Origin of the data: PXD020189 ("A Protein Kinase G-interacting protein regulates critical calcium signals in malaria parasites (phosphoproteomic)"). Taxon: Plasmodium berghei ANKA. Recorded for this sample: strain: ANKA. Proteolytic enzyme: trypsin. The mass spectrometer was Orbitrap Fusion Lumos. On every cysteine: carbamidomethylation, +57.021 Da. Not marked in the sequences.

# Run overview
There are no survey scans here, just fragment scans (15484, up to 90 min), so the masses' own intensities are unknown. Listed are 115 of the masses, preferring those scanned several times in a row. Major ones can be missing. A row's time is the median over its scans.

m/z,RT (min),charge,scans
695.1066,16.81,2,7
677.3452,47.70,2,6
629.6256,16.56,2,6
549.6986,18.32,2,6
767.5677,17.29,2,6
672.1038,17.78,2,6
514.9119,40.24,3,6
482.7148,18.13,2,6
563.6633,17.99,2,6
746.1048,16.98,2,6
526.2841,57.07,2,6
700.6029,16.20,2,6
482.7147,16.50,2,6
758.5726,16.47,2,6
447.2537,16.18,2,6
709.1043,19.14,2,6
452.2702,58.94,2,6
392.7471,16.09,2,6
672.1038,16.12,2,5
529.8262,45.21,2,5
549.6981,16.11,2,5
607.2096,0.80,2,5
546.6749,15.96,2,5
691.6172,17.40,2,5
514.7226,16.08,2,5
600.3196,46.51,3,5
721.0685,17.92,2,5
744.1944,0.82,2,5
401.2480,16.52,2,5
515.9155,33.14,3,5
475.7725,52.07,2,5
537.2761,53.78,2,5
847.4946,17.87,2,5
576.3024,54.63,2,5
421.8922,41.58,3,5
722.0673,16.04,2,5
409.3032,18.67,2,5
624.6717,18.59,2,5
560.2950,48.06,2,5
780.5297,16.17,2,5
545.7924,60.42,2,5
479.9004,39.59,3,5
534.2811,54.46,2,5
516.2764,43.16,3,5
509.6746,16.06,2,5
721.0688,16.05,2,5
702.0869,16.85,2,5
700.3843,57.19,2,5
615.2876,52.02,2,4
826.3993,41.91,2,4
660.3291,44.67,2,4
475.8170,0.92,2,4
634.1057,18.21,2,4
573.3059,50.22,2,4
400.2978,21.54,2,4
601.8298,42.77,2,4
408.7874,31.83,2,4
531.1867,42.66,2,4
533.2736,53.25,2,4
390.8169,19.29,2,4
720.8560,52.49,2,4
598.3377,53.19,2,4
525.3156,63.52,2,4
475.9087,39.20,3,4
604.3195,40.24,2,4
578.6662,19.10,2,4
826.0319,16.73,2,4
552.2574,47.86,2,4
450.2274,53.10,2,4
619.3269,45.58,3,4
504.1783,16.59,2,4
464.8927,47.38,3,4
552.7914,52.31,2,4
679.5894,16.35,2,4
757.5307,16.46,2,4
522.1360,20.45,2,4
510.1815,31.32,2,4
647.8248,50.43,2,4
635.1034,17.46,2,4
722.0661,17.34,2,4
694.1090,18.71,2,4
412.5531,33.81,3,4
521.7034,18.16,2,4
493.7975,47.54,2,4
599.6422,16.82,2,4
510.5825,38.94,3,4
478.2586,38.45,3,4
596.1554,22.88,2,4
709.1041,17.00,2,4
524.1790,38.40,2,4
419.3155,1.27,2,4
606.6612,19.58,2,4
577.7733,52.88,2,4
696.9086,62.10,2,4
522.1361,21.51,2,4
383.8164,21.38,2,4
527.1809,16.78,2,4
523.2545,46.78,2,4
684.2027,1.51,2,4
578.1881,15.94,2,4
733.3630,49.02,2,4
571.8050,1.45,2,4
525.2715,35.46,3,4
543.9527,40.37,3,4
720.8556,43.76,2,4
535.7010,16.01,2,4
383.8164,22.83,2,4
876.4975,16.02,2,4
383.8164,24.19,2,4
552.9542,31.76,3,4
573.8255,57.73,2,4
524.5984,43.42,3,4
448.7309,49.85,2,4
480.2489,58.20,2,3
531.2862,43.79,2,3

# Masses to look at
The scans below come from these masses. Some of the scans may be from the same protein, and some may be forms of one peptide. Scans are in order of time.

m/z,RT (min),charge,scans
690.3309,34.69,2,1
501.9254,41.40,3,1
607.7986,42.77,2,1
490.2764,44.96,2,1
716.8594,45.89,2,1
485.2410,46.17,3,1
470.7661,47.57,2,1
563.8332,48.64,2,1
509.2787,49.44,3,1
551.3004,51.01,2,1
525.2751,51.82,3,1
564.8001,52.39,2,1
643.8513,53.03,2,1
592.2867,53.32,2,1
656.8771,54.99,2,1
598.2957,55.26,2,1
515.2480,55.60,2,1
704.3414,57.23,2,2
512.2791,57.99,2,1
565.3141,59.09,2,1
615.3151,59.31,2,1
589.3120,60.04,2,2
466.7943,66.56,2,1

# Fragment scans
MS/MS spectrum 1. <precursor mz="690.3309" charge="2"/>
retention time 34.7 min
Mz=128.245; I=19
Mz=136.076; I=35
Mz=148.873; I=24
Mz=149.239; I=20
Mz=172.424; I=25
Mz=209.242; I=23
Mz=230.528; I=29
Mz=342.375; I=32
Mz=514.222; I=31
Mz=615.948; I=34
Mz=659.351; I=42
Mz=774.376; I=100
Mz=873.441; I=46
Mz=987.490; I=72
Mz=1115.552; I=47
Fragment matches:
  659.351 y5
  774.376 y6 +D
  873.441 y7 +V
  987.490 y8 +N
  1115.552 y9 +Q
  136.076 imm. Y
Best match: YTQNVDNLQER, very strong, 99%
Source protein: HECT-type E3 ubiquitin transferase (PBANKA_0802300, A0A509AGE6)

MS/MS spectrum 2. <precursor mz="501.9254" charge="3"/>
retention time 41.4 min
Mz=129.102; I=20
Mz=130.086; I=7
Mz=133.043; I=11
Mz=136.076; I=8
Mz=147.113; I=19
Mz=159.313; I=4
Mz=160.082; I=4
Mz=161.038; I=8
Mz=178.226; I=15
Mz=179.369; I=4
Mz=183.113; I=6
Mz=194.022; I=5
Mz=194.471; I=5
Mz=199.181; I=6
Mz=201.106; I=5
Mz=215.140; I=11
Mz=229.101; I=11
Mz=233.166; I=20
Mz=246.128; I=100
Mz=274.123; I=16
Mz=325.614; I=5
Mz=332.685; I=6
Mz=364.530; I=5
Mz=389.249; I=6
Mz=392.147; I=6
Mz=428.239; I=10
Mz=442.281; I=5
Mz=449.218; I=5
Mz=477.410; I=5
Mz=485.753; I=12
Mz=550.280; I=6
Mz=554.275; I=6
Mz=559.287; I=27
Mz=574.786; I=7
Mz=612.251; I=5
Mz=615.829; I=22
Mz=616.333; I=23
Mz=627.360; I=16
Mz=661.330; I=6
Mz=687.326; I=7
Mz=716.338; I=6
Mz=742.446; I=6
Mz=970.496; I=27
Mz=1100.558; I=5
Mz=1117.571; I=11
Fragment matches:
  147.113 y1 +K
  389.249 y3 +NK
  627.360 y5 +HT
  428.239 y7(2+) +EV
  970.496 y8 +D
  485.753 y8(2+)
  1117.571 y9 +F
  559.287 y9(2+)
  615.829 y10(2+) +I
  274.123 b2 +CI
  129.102 y1-H2O
  130.086 y1-NH3
  550.280 y9-H2O(2+)
  133.043 a1
  246.128 a2
  392.147 int(FDE)
  616.333 y10(2+) M+1
Best match: CIIFDEVHTNKK, very strong, 99%
Source protein: Uncharacterized protein (PBANKA_1308000, A0A509AN02)

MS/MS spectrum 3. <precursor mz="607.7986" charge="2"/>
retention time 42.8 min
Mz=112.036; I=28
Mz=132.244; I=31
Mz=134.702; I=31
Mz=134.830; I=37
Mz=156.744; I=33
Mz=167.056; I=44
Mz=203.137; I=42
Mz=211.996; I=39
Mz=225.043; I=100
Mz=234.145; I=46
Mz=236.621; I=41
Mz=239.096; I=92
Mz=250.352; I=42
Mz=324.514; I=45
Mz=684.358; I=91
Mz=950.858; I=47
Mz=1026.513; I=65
Fragment matches:
  234.145 y2 +SK
  684.358 y6
  1026.513 y9 +NEV
Best match: STNEVSSYLSK, strong, 90%
Source protein: HECT-type E3 ubiquitin transferase (PBANKA_0802300, A0A509AGE6)

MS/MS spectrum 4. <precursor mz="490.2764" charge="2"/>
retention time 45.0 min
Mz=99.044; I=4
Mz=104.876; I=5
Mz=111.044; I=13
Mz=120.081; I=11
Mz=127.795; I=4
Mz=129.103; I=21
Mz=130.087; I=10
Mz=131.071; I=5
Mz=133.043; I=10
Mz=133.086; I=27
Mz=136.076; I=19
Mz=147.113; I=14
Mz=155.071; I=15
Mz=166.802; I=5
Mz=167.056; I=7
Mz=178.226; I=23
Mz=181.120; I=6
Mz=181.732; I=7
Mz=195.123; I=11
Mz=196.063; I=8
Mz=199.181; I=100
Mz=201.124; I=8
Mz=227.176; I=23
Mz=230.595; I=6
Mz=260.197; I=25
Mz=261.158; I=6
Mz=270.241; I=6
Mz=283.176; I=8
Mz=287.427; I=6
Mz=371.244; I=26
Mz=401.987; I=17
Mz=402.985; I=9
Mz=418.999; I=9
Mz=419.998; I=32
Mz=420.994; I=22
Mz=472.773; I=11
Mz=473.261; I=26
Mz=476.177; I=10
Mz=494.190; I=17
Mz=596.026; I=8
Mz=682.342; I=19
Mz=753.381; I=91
Fragment matches:
  147.113 y1 +K
  260.197 y2 +I
  682.342 y6
  753.381 y7 +A
  227.176 b2 +LI
  129.103 y1-H2O
  130.087 y1-NH3
  199.181 a2
  136.076 imm. Y
Best match: LIAGYSDIK, moderate, 75% or none of these, very weak, 25%
Source protein: Uncharacterized protein (PBANKA_1308000, A0A509AN02), if the peptide is right

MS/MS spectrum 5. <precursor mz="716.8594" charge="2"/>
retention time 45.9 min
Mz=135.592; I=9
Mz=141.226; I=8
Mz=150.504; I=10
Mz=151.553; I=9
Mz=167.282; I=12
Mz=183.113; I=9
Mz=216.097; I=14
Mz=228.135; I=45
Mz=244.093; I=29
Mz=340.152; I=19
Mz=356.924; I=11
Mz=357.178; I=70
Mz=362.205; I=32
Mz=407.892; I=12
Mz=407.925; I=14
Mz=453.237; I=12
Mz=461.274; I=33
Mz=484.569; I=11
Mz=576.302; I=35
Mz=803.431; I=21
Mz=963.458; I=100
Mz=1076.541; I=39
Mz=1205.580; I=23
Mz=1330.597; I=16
Fragment matches:
  362.205 y3 +SQK
  461.274 y4 +V
  576.302 y5 +D
  803.431 y7 +NI
  963.458 y8 +C
  1076.541 y9 +I
  1205.580 y10 +E
  228.135 b2 +IN
  357.178 b3 +E
  340.152 b3-NH3
  453.237 b4-NH3
  216.097 int(SQ)
  244.093 int(NE)
Best match: INEICNIDVSQK, very strong, 99%
Source protein: Uncharacterized protein (PBANKA_1308000, A0A509AN02)

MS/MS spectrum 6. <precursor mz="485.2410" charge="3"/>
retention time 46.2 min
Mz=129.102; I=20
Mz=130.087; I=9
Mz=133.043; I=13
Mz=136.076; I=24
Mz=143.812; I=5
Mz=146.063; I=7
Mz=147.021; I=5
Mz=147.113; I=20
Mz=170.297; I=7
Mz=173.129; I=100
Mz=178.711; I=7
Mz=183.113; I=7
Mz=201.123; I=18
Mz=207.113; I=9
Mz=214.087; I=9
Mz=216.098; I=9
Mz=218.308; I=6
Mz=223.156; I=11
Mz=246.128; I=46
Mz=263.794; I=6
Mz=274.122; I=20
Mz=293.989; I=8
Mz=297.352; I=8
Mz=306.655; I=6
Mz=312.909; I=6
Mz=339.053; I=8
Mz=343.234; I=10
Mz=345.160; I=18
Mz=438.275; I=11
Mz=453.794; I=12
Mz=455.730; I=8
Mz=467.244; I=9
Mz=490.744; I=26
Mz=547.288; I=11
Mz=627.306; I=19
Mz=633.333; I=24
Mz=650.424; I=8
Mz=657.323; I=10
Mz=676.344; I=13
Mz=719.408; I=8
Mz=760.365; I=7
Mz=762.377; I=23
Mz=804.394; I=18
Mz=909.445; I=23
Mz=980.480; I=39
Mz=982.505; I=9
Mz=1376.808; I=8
Fragment matches:
  633.333 y5
  762.377 y6 +E
  909.445 y7 +F
  980.480 y8 +A
  490.744 y8(2+)
  547.288 y9(2+) +L
  627.306 y10(2+) +C
  201.123 b2 +SI
  183.113 b2-H2O
  173.129 a2
  246.128 int(IC-CO)
  274.122 int(IC)
  345.160 int(CLA)
  133.043 imm. C(cam)
Best match: SICLAFESEKNR, very strong, 99%
Source protein: Uncharacterized protein (PBANKA_1308000, A0A509AN02)

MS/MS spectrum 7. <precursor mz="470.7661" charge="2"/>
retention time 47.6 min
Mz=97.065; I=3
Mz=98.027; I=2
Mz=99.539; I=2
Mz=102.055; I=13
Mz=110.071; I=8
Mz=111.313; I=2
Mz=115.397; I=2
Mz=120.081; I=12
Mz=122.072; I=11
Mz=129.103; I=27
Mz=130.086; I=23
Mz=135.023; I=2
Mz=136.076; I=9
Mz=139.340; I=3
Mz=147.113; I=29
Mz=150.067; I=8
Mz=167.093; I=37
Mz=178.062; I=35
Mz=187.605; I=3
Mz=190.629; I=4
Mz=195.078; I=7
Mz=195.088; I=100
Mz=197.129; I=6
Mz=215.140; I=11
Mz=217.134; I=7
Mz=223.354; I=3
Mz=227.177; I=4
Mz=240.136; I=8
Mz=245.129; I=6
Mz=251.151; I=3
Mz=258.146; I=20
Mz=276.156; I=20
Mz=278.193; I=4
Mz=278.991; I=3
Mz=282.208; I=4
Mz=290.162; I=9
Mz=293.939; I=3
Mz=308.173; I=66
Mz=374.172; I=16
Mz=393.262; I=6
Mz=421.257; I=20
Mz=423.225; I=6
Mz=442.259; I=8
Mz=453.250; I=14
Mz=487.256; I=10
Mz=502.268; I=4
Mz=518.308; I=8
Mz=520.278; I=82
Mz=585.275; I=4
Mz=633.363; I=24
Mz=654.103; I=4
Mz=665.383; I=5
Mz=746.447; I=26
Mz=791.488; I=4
Fragment matches:
  147.113 y1 +K
  276.156 y2 +E
  423.225 y3 +F
  520.278 y4 +P
  633.363 y5 +L
  746.447 y6 +L
  442.259 y7(2+) +H
  195.088 b2 +GH
  308.173 b3 +L
  421.257 b4 +L
  518.308 b5 +P
  665.383 b6 +F
  129.103 y1-H2O
  130.086 y1-NH3
  258.146 y2-H2O
  502.268 y4-H2O
  290.162 b3-H2O
  167.093 a2
  393.262 a4
  217.134 int(PF-CO)
  227.177 int(LL)
  245.129 int(PF)
  251.151 int(HL)
  374.172 int(PFE)
  487.256 int(LPFE)
  102.055 imm. E
  110.071 imm. H
  120.081 imm. F
Best match: GHLLPFEK, very strong, 99%
Source protein: Uncharacterized protein (PBANKA_1308000, A0A509AN02)

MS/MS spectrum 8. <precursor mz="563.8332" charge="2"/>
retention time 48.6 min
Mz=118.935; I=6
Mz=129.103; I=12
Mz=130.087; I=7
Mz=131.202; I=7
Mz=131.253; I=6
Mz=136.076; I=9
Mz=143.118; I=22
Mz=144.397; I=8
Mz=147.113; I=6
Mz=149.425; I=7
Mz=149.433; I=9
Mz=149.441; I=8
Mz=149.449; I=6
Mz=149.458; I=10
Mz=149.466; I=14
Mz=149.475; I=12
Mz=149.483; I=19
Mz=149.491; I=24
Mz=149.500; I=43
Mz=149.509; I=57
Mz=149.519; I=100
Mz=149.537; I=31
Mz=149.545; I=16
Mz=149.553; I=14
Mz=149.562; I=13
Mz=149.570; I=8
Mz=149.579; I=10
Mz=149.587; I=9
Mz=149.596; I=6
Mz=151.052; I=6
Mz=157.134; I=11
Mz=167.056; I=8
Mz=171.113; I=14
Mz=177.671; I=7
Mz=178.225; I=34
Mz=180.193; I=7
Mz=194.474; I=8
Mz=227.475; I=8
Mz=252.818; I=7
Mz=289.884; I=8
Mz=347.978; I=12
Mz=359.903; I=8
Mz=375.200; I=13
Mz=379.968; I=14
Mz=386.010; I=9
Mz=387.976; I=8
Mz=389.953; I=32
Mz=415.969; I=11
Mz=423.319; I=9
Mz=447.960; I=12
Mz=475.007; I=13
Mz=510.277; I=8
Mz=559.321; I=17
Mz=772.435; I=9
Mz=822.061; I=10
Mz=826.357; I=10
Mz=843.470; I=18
Fragment matches:
  147.113 y1 +K
  375.200 y3 +NN
  559.321 y5 +AI
  772.435 y7 +NV
  843.470 y8 +A
  171.113 b2 +GI
  129.103 y1-H2O
  130.087 y1-NH3
  143.118 a2
Best match: GIIANVAINNK, strong, 90%
Source protein: Uncharacterized protein (PBANKA_1308000, A0A509AN02)

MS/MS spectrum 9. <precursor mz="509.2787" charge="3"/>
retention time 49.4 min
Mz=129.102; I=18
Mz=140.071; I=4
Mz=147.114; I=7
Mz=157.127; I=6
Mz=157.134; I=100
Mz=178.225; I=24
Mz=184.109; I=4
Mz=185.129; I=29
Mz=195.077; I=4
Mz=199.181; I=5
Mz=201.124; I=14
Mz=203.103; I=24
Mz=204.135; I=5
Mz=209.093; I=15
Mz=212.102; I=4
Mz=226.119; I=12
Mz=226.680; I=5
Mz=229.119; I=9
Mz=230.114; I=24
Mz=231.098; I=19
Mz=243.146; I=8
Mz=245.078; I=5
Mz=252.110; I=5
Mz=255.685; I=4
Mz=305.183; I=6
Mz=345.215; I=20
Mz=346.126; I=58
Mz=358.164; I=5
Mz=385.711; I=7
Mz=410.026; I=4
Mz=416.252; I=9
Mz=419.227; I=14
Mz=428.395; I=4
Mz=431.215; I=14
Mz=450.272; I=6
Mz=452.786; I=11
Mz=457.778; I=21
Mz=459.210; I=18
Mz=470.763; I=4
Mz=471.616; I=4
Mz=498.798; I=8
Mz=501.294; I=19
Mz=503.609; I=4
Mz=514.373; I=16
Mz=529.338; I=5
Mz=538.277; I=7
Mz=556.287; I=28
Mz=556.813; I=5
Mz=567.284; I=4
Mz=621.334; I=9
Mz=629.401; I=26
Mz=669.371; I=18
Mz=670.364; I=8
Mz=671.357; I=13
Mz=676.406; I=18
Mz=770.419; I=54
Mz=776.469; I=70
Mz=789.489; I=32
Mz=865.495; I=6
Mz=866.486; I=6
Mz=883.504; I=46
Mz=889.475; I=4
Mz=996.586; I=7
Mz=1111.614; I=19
Fragment matches:
  147.114 y1 +K
  204.135 y2 +G
  305.183 y3 +T
  419.227 y4 +N
  556.287 y5 +H
  669.371 y6 +I
  770.419 y7 +T
  385.711 y7(2+)
  883.504 y8 +I
  996.586 y9 +I
  498.798 y9(2+)
  1111.614 y10 +D
  671.357 y12(2+) +TE
  185.129 b2 +AI
  129.102 y1-H2O
  538.277 y5-H2O
  865.495 y8-H2O
  157.134 a2
  503.609 p-NH3(3+)
  346.126 int(TED)
  358.164 int(EDI)
  459.210 int(ITED)
Best match: AITEDIITIHNTGK, very strong, 99%
Source protein: Uncharacterized protein (PBANKA_1308000, A0A509AN02)

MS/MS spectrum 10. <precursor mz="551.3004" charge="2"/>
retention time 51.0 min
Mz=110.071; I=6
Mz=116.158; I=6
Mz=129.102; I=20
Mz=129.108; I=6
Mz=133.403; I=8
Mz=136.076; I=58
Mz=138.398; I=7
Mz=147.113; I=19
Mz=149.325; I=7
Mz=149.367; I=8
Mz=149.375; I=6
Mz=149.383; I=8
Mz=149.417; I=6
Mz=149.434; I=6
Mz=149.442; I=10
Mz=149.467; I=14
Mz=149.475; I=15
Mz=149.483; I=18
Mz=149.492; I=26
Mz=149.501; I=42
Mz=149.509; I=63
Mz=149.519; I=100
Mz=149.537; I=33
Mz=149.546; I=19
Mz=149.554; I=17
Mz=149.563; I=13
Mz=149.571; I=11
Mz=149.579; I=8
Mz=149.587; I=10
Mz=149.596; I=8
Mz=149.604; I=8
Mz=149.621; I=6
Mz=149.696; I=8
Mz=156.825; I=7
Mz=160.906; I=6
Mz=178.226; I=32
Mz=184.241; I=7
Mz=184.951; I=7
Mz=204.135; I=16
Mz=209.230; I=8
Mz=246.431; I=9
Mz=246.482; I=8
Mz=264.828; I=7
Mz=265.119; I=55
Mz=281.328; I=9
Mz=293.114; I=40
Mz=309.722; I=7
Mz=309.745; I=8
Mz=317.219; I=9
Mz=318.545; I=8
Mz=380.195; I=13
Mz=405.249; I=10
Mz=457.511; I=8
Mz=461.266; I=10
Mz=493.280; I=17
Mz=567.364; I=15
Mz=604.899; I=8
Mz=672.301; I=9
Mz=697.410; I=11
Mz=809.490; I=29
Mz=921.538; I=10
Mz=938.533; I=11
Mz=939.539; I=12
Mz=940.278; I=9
Fragment matches:
  147.113 y1 +K
  204.135 y2 +G
  317.219 y3 +L
  567.364 y5 +HL
  809.490 y7 +IE
  405.249 y7(2+)
  938.533 y8 +E
  293.114 b2 +YE
  672.301 b5 +IEH
  129.102 y1-H2O
  265.119 a2
  380.195 int(IEH)
  493.280 int(IEHL)
  110.071 imm. H
  136.076 imm. Y
  939.539 y8 M+1
Best match: YEIEHLLGK, very strong, 99%
Source protein: HECT-type E3 ubiquitin transferase (PBANKA_0802300, A0A509AGE6)

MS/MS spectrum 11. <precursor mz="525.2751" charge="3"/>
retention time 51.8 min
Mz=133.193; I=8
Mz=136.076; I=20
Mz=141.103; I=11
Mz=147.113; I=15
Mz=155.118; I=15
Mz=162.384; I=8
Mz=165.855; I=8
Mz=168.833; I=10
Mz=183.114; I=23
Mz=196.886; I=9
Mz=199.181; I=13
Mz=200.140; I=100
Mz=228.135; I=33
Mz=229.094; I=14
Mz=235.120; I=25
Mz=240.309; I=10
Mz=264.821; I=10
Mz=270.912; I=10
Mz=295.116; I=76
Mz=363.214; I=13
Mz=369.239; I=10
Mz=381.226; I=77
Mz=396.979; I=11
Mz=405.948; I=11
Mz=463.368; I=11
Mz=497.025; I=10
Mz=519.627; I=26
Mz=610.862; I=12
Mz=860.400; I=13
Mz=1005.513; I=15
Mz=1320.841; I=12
Fragment matches:
  147.113 y1 +K
  381.226 y3 +PH
  1005.513 y8
  228.135 b2 +NI
  363.214 y3-H2O
  200.140 a2
  229.094 int(NN)
  235.120 int(PH)
  136.076 imm. Y
Best match: NIINNNSYFIPHK, moderate, 75% or none of these, very weak, 25%
Source protein: HECT-type E3 ubiquitin transferase (PBANKA_0802300, A0A509AGE6), if the peptide is right

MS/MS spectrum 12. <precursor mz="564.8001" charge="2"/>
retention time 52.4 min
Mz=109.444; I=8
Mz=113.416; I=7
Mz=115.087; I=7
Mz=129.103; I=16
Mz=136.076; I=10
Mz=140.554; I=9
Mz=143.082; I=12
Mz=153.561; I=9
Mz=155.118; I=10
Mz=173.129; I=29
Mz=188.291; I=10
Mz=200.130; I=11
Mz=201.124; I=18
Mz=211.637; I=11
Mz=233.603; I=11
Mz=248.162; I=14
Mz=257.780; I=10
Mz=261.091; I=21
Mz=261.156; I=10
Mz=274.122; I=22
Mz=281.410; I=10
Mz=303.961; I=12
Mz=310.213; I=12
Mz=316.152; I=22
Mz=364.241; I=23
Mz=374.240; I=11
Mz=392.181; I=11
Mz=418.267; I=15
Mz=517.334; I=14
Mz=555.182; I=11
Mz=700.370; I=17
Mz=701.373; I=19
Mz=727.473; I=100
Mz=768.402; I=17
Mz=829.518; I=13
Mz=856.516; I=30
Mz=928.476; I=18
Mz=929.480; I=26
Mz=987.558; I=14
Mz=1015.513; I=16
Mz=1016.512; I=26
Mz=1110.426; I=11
Fragment matches:
  261.156 y2 +NK
  374.240 y3 +L
  700.370 y5 +YY
  928.476 y7 +DL
  1015.513 y8 +S
  201.124 b2 +LS
  316.152 b3 +D
  129.103 y1-H2O
  173.129 a2
  392.181 int(DLY)
  136.076 imm. Y
Best match: LSDLYYLNK, very strong, 99%
Source protein: HECT-type E3 ubiquitin transferase (PBANKA_0802300, A0A509AGE6)

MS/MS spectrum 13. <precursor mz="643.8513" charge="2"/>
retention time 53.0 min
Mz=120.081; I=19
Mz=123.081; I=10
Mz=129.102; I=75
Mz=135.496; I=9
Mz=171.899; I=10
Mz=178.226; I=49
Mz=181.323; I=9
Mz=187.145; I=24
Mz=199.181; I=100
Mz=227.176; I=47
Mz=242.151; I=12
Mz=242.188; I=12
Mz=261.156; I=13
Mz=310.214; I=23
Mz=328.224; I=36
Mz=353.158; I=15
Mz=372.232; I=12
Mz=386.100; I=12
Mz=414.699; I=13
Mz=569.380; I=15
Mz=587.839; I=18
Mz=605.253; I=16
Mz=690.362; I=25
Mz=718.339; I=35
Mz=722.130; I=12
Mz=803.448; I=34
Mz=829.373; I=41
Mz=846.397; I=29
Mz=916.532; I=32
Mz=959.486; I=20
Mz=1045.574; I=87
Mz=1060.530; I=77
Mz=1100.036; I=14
Fragment matches:
  261.156 y2 +NK
  605.253 y5 +DND
  718.339 y6 +L
  846.397 y7 +Q
  959.486 y8 +I
  1060.530 y9 +T
  227.176 b2 +II
  328.224 b3 +T
  129.102 y1-H2O
  829.373 y7-NH3
  414.699 y7-H2O(2+)
  310.214 b3-H2O
  199.181 a2
  242.151 int(IQ)
Best match: IITIQLDNDNK, very strong, 99%
Source protein: HECT-type E3 ubiquitin transferase (PBANKA_0802300, A0A509AGE6)

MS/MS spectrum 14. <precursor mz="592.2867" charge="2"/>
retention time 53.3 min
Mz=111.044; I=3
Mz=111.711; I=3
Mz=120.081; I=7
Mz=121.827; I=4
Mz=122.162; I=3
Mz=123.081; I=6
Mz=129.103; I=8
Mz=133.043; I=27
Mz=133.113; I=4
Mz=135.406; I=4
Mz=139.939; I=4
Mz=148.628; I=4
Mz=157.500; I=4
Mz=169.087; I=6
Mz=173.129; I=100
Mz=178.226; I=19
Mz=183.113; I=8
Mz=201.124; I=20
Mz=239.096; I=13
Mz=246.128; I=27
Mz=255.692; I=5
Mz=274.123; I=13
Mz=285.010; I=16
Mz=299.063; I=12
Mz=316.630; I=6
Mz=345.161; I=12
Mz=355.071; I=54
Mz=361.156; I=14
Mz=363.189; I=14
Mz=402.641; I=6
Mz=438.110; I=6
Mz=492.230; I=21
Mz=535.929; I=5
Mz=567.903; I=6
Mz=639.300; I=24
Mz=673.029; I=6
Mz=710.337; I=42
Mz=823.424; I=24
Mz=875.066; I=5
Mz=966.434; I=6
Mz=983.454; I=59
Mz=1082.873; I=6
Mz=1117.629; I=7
Compared with scan 6, this peptide measures about 270.14 Da lighter. Recurring here: scan 6's b2. Shifted by that mass: that scan's y5 to 363.189 (y3 here), y6 to 492.230 (y4 here), y7 to 639.300 (y5 here), y8 to 710.337 (y6 here).
Fragment matches:
  363.189 y3 +SEK
  492.230 y4 +E
  639.300 y5 +F
  710.337 y6 +A
  823.424 y7 +L
  983.454 y8 +C
  201.124 b2 +SI
  361.156 b3 +C
  129.103 y1-H2O
  966.434 y8-NH3
  183.113 b2-H2O
  173.129 a2
  246.128 int(IC-CO)
  274.123 int(IC)
  345.161 int(CLA)
  120.081 imm. F
  133.043 imm. C(cam)
Best match: SICLAFESEK, very strong, 99%
Source protein: Uncharacterized protein (PBANKA_1308000, A0A509AN02)

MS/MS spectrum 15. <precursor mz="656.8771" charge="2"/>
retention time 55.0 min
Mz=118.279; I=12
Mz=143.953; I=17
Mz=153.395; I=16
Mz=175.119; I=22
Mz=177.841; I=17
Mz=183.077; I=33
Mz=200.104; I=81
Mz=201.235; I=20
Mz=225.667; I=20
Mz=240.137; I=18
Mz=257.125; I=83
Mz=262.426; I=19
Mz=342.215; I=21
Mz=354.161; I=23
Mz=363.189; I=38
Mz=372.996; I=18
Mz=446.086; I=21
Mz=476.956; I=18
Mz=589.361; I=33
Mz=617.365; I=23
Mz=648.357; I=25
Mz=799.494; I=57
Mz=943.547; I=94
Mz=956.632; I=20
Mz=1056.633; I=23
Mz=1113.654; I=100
Fragment matches:
  363.189 y3 +SEK
  589.361 y5 +LI
  799.494 y7 +PI
  943.547 y9 +GS
  1056.633 y10 +I
  1113.654 y11 +G
  200.104 b2 +AQ
  257.125 b3 +G
  183.077 b2-NH3
Best match: AQGIGSPILISEK, very strong, 99%
Source protein: Uncharacterized protein (PBANKA_1308000, A0A509AN02)

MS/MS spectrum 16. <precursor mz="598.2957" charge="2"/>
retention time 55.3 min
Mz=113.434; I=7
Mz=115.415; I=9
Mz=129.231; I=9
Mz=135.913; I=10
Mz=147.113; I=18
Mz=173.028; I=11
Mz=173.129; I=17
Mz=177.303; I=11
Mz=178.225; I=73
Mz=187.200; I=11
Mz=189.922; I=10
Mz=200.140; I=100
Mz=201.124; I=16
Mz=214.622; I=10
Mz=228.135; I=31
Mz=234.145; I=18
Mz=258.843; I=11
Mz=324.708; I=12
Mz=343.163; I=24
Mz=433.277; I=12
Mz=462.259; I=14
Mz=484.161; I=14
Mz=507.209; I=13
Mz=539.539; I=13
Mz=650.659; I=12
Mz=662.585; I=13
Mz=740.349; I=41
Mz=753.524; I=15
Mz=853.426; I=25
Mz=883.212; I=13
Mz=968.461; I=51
Fragment matches:
  147.113 y1 +K
  234.145 y2 +S
  462.259 y4 +DI
  740.349 y6 +YD
  853.426 y7 +I
  968.461 y8 +D
  228.135 b2 +NL
  343.163 b3 +D
  200.140 a2
  173.129 int(IS-CO)
  201.124 int(IS)
  507.209 int(DIYD)
Best match: NLDIYDDISK, very strong, 99%
Source protein: HECT-type E3 ubiquitin transferase (PBANKA_0802300, A0A509AGE6)

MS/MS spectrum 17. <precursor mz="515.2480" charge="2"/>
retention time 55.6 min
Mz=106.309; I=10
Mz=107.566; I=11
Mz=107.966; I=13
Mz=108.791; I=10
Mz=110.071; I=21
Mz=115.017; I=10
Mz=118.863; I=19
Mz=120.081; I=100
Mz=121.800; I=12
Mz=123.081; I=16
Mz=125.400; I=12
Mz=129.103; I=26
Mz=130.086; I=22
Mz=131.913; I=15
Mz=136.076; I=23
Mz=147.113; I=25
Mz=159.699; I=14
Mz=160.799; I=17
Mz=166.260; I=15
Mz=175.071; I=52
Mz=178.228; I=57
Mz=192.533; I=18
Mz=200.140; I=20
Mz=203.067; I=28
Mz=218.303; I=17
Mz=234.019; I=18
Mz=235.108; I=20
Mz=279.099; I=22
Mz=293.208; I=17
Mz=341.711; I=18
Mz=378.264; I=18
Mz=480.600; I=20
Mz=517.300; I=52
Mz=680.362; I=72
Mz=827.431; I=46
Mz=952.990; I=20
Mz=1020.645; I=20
Fragment matches:
  147.113 y1 +K
  517.300 y5
  680.362 y6 +Y
  827.431 y7 +F
  203.067 b2 +DS
  129.103 y1-H2O
  130.086 y1-NH3
  200.140 y2-H2O
  175.071 a2
  235.108 int(SF)
  279.099 int(YD)
  120.081 imm. F
  136.076 imm. Y
Best match: DSFYDALAK, strong, 85% or none of these, very weak, 15%
Source protein: HECT-type E3 ubiquitin transferase (PBANKA_0802300, A0A509AGE6)

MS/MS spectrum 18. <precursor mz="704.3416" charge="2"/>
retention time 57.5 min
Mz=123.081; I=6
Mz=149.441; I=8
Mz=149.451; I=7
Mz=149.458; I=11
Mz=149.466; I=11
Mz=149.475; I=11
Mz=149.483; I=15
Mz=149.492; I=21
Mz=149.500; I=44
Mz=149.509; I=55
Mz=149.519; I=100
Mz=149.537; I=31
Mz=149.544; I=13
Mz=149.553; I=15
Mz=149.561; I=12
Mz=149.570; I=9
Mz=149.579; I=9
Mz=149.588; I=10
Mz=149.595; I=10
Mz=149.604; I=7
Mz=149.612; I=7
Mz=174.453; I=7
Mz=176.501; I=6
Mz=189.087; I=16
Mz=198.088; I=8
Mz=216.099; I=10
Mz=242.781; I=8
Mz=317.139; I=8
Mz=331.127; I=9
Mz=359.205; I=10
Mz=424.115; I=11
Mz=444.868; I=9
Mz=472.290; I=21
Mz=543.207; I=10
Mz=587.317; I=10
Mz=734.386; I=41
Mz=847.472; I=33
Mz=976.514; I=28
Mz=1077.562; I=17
Fragment matches:
  359.205 y3 +SPR
  472.290 y4 +I
  587.317 y5 +D
  734.386 y6 +F
  847.472 y7 +I
  976.514 y8 +E
  1077.562 y9 +T
  331.127 b3 +SEN
  543.207 b5-H2O
  189.087 a2
Best match: SENTEIFDISPR, very strong, 99%
Source protein: Uncharacterized protein (PBANKA_1308000, A0A509AN02)

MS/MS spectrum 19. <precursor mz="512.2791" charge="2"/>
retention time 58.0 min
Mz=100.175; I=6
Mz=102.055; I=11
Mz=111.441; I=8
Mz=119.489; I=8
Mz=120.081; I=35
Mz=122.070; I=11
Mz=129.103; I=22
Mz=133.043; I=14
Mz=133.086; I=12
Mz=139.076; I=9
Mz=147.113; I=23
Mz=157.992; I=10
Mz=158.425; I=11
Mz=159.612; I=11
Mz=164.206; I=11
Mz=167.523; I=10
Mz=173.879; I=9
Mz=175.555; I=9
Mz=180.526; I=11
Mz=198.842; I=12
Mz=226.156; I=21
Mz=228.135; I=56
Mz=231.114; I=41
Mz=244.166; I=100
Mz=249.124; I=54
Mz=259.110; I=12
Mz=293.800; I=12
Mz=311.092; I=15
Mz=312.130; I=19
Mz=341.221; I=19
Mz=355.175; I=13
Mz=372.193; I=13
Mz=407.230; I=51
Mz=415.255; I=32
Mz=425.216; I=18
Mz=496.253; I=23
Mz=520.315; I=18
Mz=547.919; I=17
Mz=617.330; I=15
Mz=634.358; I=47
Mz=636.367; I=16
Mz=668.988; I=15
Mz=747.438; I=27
Fragment matches:
  147.113 y1 +K
  244.166 y2 +P
  407.230 y3 +Y
  520.315 y4 +I
  634.358 y5 +N
  747.438 y6 +L
  617.330 b5
  129.103 y1-H2O
  226.156 y2-H2O
  259.110 b2-H2O
  372.193 b3-H2O
  102.055 a1
  249.124 a2
  228.135 int(LN)
  341.221 int(LNI)
  120.081 imm. F
Best match: EFLNIYPK, very strong, 99%
Source protein: Uncharacterized protein (PBANKA_1308000, A0A509AN02)

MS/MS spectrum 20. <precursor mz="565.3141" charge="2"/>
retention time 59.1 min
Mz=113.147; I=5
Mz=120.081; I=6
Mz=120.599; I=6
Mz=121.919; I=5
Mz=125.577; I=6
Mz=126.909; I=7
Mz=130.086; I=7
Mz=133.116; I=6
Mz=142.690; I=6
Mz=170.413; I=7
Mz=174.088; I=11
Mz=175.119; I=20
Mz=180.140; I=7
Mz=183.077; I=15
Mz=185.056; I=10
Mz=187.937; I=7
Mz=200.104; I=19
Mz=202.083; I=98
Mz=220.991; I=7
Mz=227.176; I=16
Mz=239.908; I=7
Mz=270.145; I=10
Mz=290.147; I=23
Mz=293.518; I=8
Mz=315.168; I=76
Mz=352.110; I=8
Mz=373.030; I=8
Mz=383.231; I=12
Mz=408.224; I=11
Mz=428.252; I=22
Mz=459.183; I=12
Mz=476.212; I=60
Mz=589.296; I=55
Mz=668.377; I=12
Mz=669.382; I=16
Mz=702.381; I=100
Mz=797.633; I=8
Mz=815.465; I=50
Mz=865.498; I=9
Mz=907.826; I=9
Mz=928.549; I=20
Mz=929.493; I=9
Fragment matches:
  175.119 y1 +R
  290.147 y2 +D
  476.212 y4 +GE
  589.296 y5 +L
  702.381 y6 +L
  815.465 y7 +L
  928.549 y8 +L
  202.083 b2 +SN
  315.168 b3 +L
  428.252 b4 +L
  459.183 y4-NH3
  185.056 b2-NH3
  174.088 a2
  227.176 int(LL)
Best match: SNLLLLGEDR, very strong, 99%
Source protein: HECT-type E3 ubiquitin transferase (PBANKA_0802300, A0A509AGE6)

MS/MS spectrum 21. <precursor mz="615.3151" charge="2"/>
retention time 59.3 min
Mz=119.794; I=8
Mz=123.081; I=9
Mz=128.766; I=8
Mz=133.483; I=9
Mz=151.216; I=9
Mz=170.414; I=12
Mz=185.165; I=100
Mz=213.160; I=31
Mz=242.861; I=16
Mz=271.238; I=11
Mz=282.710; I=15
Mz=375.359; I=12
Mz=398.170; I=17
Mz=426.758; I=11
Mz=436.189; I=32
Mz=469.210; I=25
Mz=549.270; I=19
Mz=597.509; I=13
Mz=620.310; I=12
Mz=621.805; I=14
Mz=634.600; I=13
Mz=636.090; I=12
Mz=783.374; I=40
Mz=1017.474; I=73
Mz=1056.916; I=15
Fragment matches:
  436.189 y3 +CEK
  549.270 y4 +I
  620.310 y5 +A
  783.374 y6 +Y
  1017.474 y8 +SF
  213.160 b2 +VI
  185.165 a2
  398.170 int(SFY)
  469.210 int(SFYA)
Best match: VISFYAICEK, very strong, 99%
Source protein: Uncharacterized protein (PBANKA_1308000, A0A509AN02)

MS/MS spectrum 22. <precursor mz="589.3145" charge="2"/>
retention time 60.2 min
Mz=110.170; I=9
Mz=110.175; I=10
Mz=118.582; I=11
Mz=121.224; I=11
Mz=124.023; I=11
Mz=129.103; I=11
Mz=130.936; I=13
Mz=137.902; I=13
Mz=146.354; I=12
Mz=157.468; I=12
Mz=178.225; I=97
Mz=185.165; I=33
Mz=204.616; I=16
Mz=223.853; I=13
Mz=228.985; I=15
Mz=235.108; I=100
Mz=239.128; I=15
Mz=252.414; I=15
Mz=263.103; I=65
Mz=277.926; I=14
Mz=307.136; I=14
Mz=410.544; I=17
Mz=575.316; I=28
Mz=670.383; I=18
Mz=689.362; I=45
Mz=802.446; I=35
Fragment matches:
  575.316 y5
  689.362 y6 +N
  802.446 y7 +L
  263.103 b2 +DF
  129.103 y1-H2O
  235.108 a2
Best match: DFILNSLNNK, strong, 90%
Source protein: HECT-type E3 ubiquitin transferase (PBANKA_0802300, A0A509AGE6)

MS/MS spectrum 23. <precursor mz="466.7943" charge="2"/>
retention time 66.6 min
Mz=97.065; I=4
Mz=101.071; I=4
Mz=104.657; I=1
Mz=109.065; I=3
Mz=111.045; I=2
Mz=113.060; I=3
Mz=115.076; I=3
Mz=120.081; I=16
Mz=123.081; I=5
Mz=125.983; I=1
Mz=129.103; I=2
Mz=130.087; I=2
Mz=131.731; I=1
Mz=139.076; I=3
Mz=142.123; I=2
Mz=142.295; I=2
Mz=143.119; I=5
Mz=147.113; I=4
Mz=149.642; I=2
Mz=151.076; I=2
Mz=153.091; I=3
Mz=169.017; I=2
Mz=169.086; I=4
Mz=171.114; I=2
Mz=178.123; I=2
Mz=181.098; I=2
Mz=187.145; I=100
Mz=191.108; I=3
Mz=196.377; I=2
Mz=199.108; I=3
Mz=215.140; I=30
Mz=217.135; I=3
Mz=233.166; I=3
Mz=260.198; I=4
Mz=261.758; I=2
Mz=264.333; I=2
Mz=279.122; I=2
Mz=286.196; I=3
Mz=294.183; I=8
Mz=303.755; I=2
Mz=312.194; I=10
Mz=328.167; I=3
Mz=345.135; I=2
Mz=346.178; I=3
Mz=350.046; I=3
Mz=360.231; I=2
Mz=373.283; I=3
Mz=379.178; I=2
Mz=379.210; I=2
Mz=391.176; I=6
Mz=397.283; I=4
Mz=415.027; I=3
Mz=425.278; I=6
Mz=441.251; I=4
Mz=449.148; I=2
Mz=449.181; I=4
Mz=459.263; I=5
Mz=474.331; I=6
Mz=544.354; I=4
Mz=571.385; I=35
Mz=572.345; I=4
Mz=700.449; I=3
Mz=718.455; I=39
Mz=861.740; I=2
Fragment matches:
  147.113 y1 +K
  260.198 y2 +L
  373.283 y3 +L
  474.331 y4 +T
  571.385 y5 +P
  286.196 y5(2+)
  718.455 y6 +F
  215.140 b2 +TL
  459.263 b4 +FP
  129.103 y1-H2O
  130.087 y1-NH3
  700.449 y6-H2O
  441.251 b4-H2O
  187.145 a2
  171.114 int(PT-CO)
  181.098 int(PT-H2O)
  199.108 int(PT)
  294.183 int(PTL-H2O)
  312.194 int(PTL)
  328.167 int(FPT-H2O)
  346.178 int(FPT)
  425.278 int(PTLL)
  120.081 imm. F
Best match: TLFPTLLK, very strong, 99%
Source protein: HECT-type E3 ubiquitin transferase (PBANKA_0802300, A0A509AGE6)

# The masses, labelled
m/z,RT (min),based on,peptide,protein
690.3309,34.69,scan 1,YTQNVDNLQER,HECT-type E3 ubiquitin transferase (A0A509AGE6)
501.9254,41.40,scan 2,CIIFDEVHTNKK,Uncharacterized protein (A0A509AN02)
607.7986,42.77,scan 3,STNEVSSYLSK,HECT-type E3 ubiquitin transferase (A0A509AGE6)
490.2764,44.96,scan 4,LIAGYSDIK (uncertain),"Uncharacterized protein (A0A509AN02), if the peptide is right"
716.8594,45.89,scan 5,INEICNIDVSQK,Uncharacterized protein (A0A509AN02)
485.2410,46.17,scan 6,SICLAFESEKNR,Uncharacterized protein (A0A509AN02)
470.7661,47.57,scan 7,GHLLPFEK,Uncharacterized protein (A0A509AN02)
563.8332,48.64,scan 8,GIIANVAINNK,Uncharacterized protein (A0A509AN02)
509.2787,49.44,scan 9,AITEDIITIHNTGK,Uncharacterized protein (A0A509AN02)
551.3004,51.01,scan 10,YEIEHLLGK,HECT-type E3 ubiquitin transferase (A0A509AGE6)
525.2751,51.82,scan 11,NIINNNSYFIPHK (uncertain),"HECT-type E3 ubiquitin transferase (A0A509AGE6), if the peptide is right"
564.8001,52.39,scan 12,LSDLYYLNK,HECT-type E3 ubiquitin transferase (A0A509AGE6)
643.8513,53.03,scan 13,IITIQLDNDNK,HECT-type E3 ubiquitin transferase (A0A509AGE6)
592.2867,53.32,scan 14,SICLAFESEK,Uncharacterized protein (A0A509AN02)
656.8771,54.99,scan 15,AQGIGSPILISEK,Uncharacterized protein (A0A509AN02)
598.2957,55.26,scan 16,NLDIYDDISK,HECT-type E3 ubiquitin transferase (A0A509AGE6)
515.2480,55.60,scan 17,DSFYDALAK,HECT-type E3 ubiquitin transferase (A0A509AGE6)
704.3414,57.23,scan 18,SENTEIFDISPR,Uncharacterized protein (A0A509AN02)
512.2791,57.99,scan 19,EFLNIYPK,Uncharacterized protein (A0A509AN02)
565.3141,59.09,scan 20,SNLLLLGEDR,HECT-type E3 ubiquitin transferase (A0A509AGE6)
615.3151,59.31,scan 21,VISFYAICEK,Uncharacterized protein (A0A509AN02)
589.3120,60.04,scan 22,DFILNSLNNK,HECT-type E3 ubiquitin transferase (A0A509AGE6)
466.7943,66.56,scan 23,TLFPTLLK,HECT-type E3 ubiquitin transferase (A0A509AGE6)

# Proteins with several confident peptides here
- Scans 1, 3, 10, 12, 13, 16, 17, 20, 22 and 23: 10 peptides of HECT-type E3 ubiquitin transferase (PBANKA_0802300, A0A509AGE6). These scans cover residues 399-409, 414-423, 434-444, 626-633, 818-826, 1222-1232, 1586-1594, 1804-1812, 2393-2402 and 2695-2704 of its 3439 residues. Scan 11 may belong here too.
- Scans 2, 5, 6, 7, 8, 9, 14, 15, 18, 19 and 21: 11 peptides of Uncharacterized protein (PBANKA_1308000, A0A509AN02). These scans cover residues 268-278, 455-462, 709-718, 764-775, 919-943, 959-970, 974-985, 1256-1263 and 1320-1333 of its 6692 residues. Scan 4 may belong here too.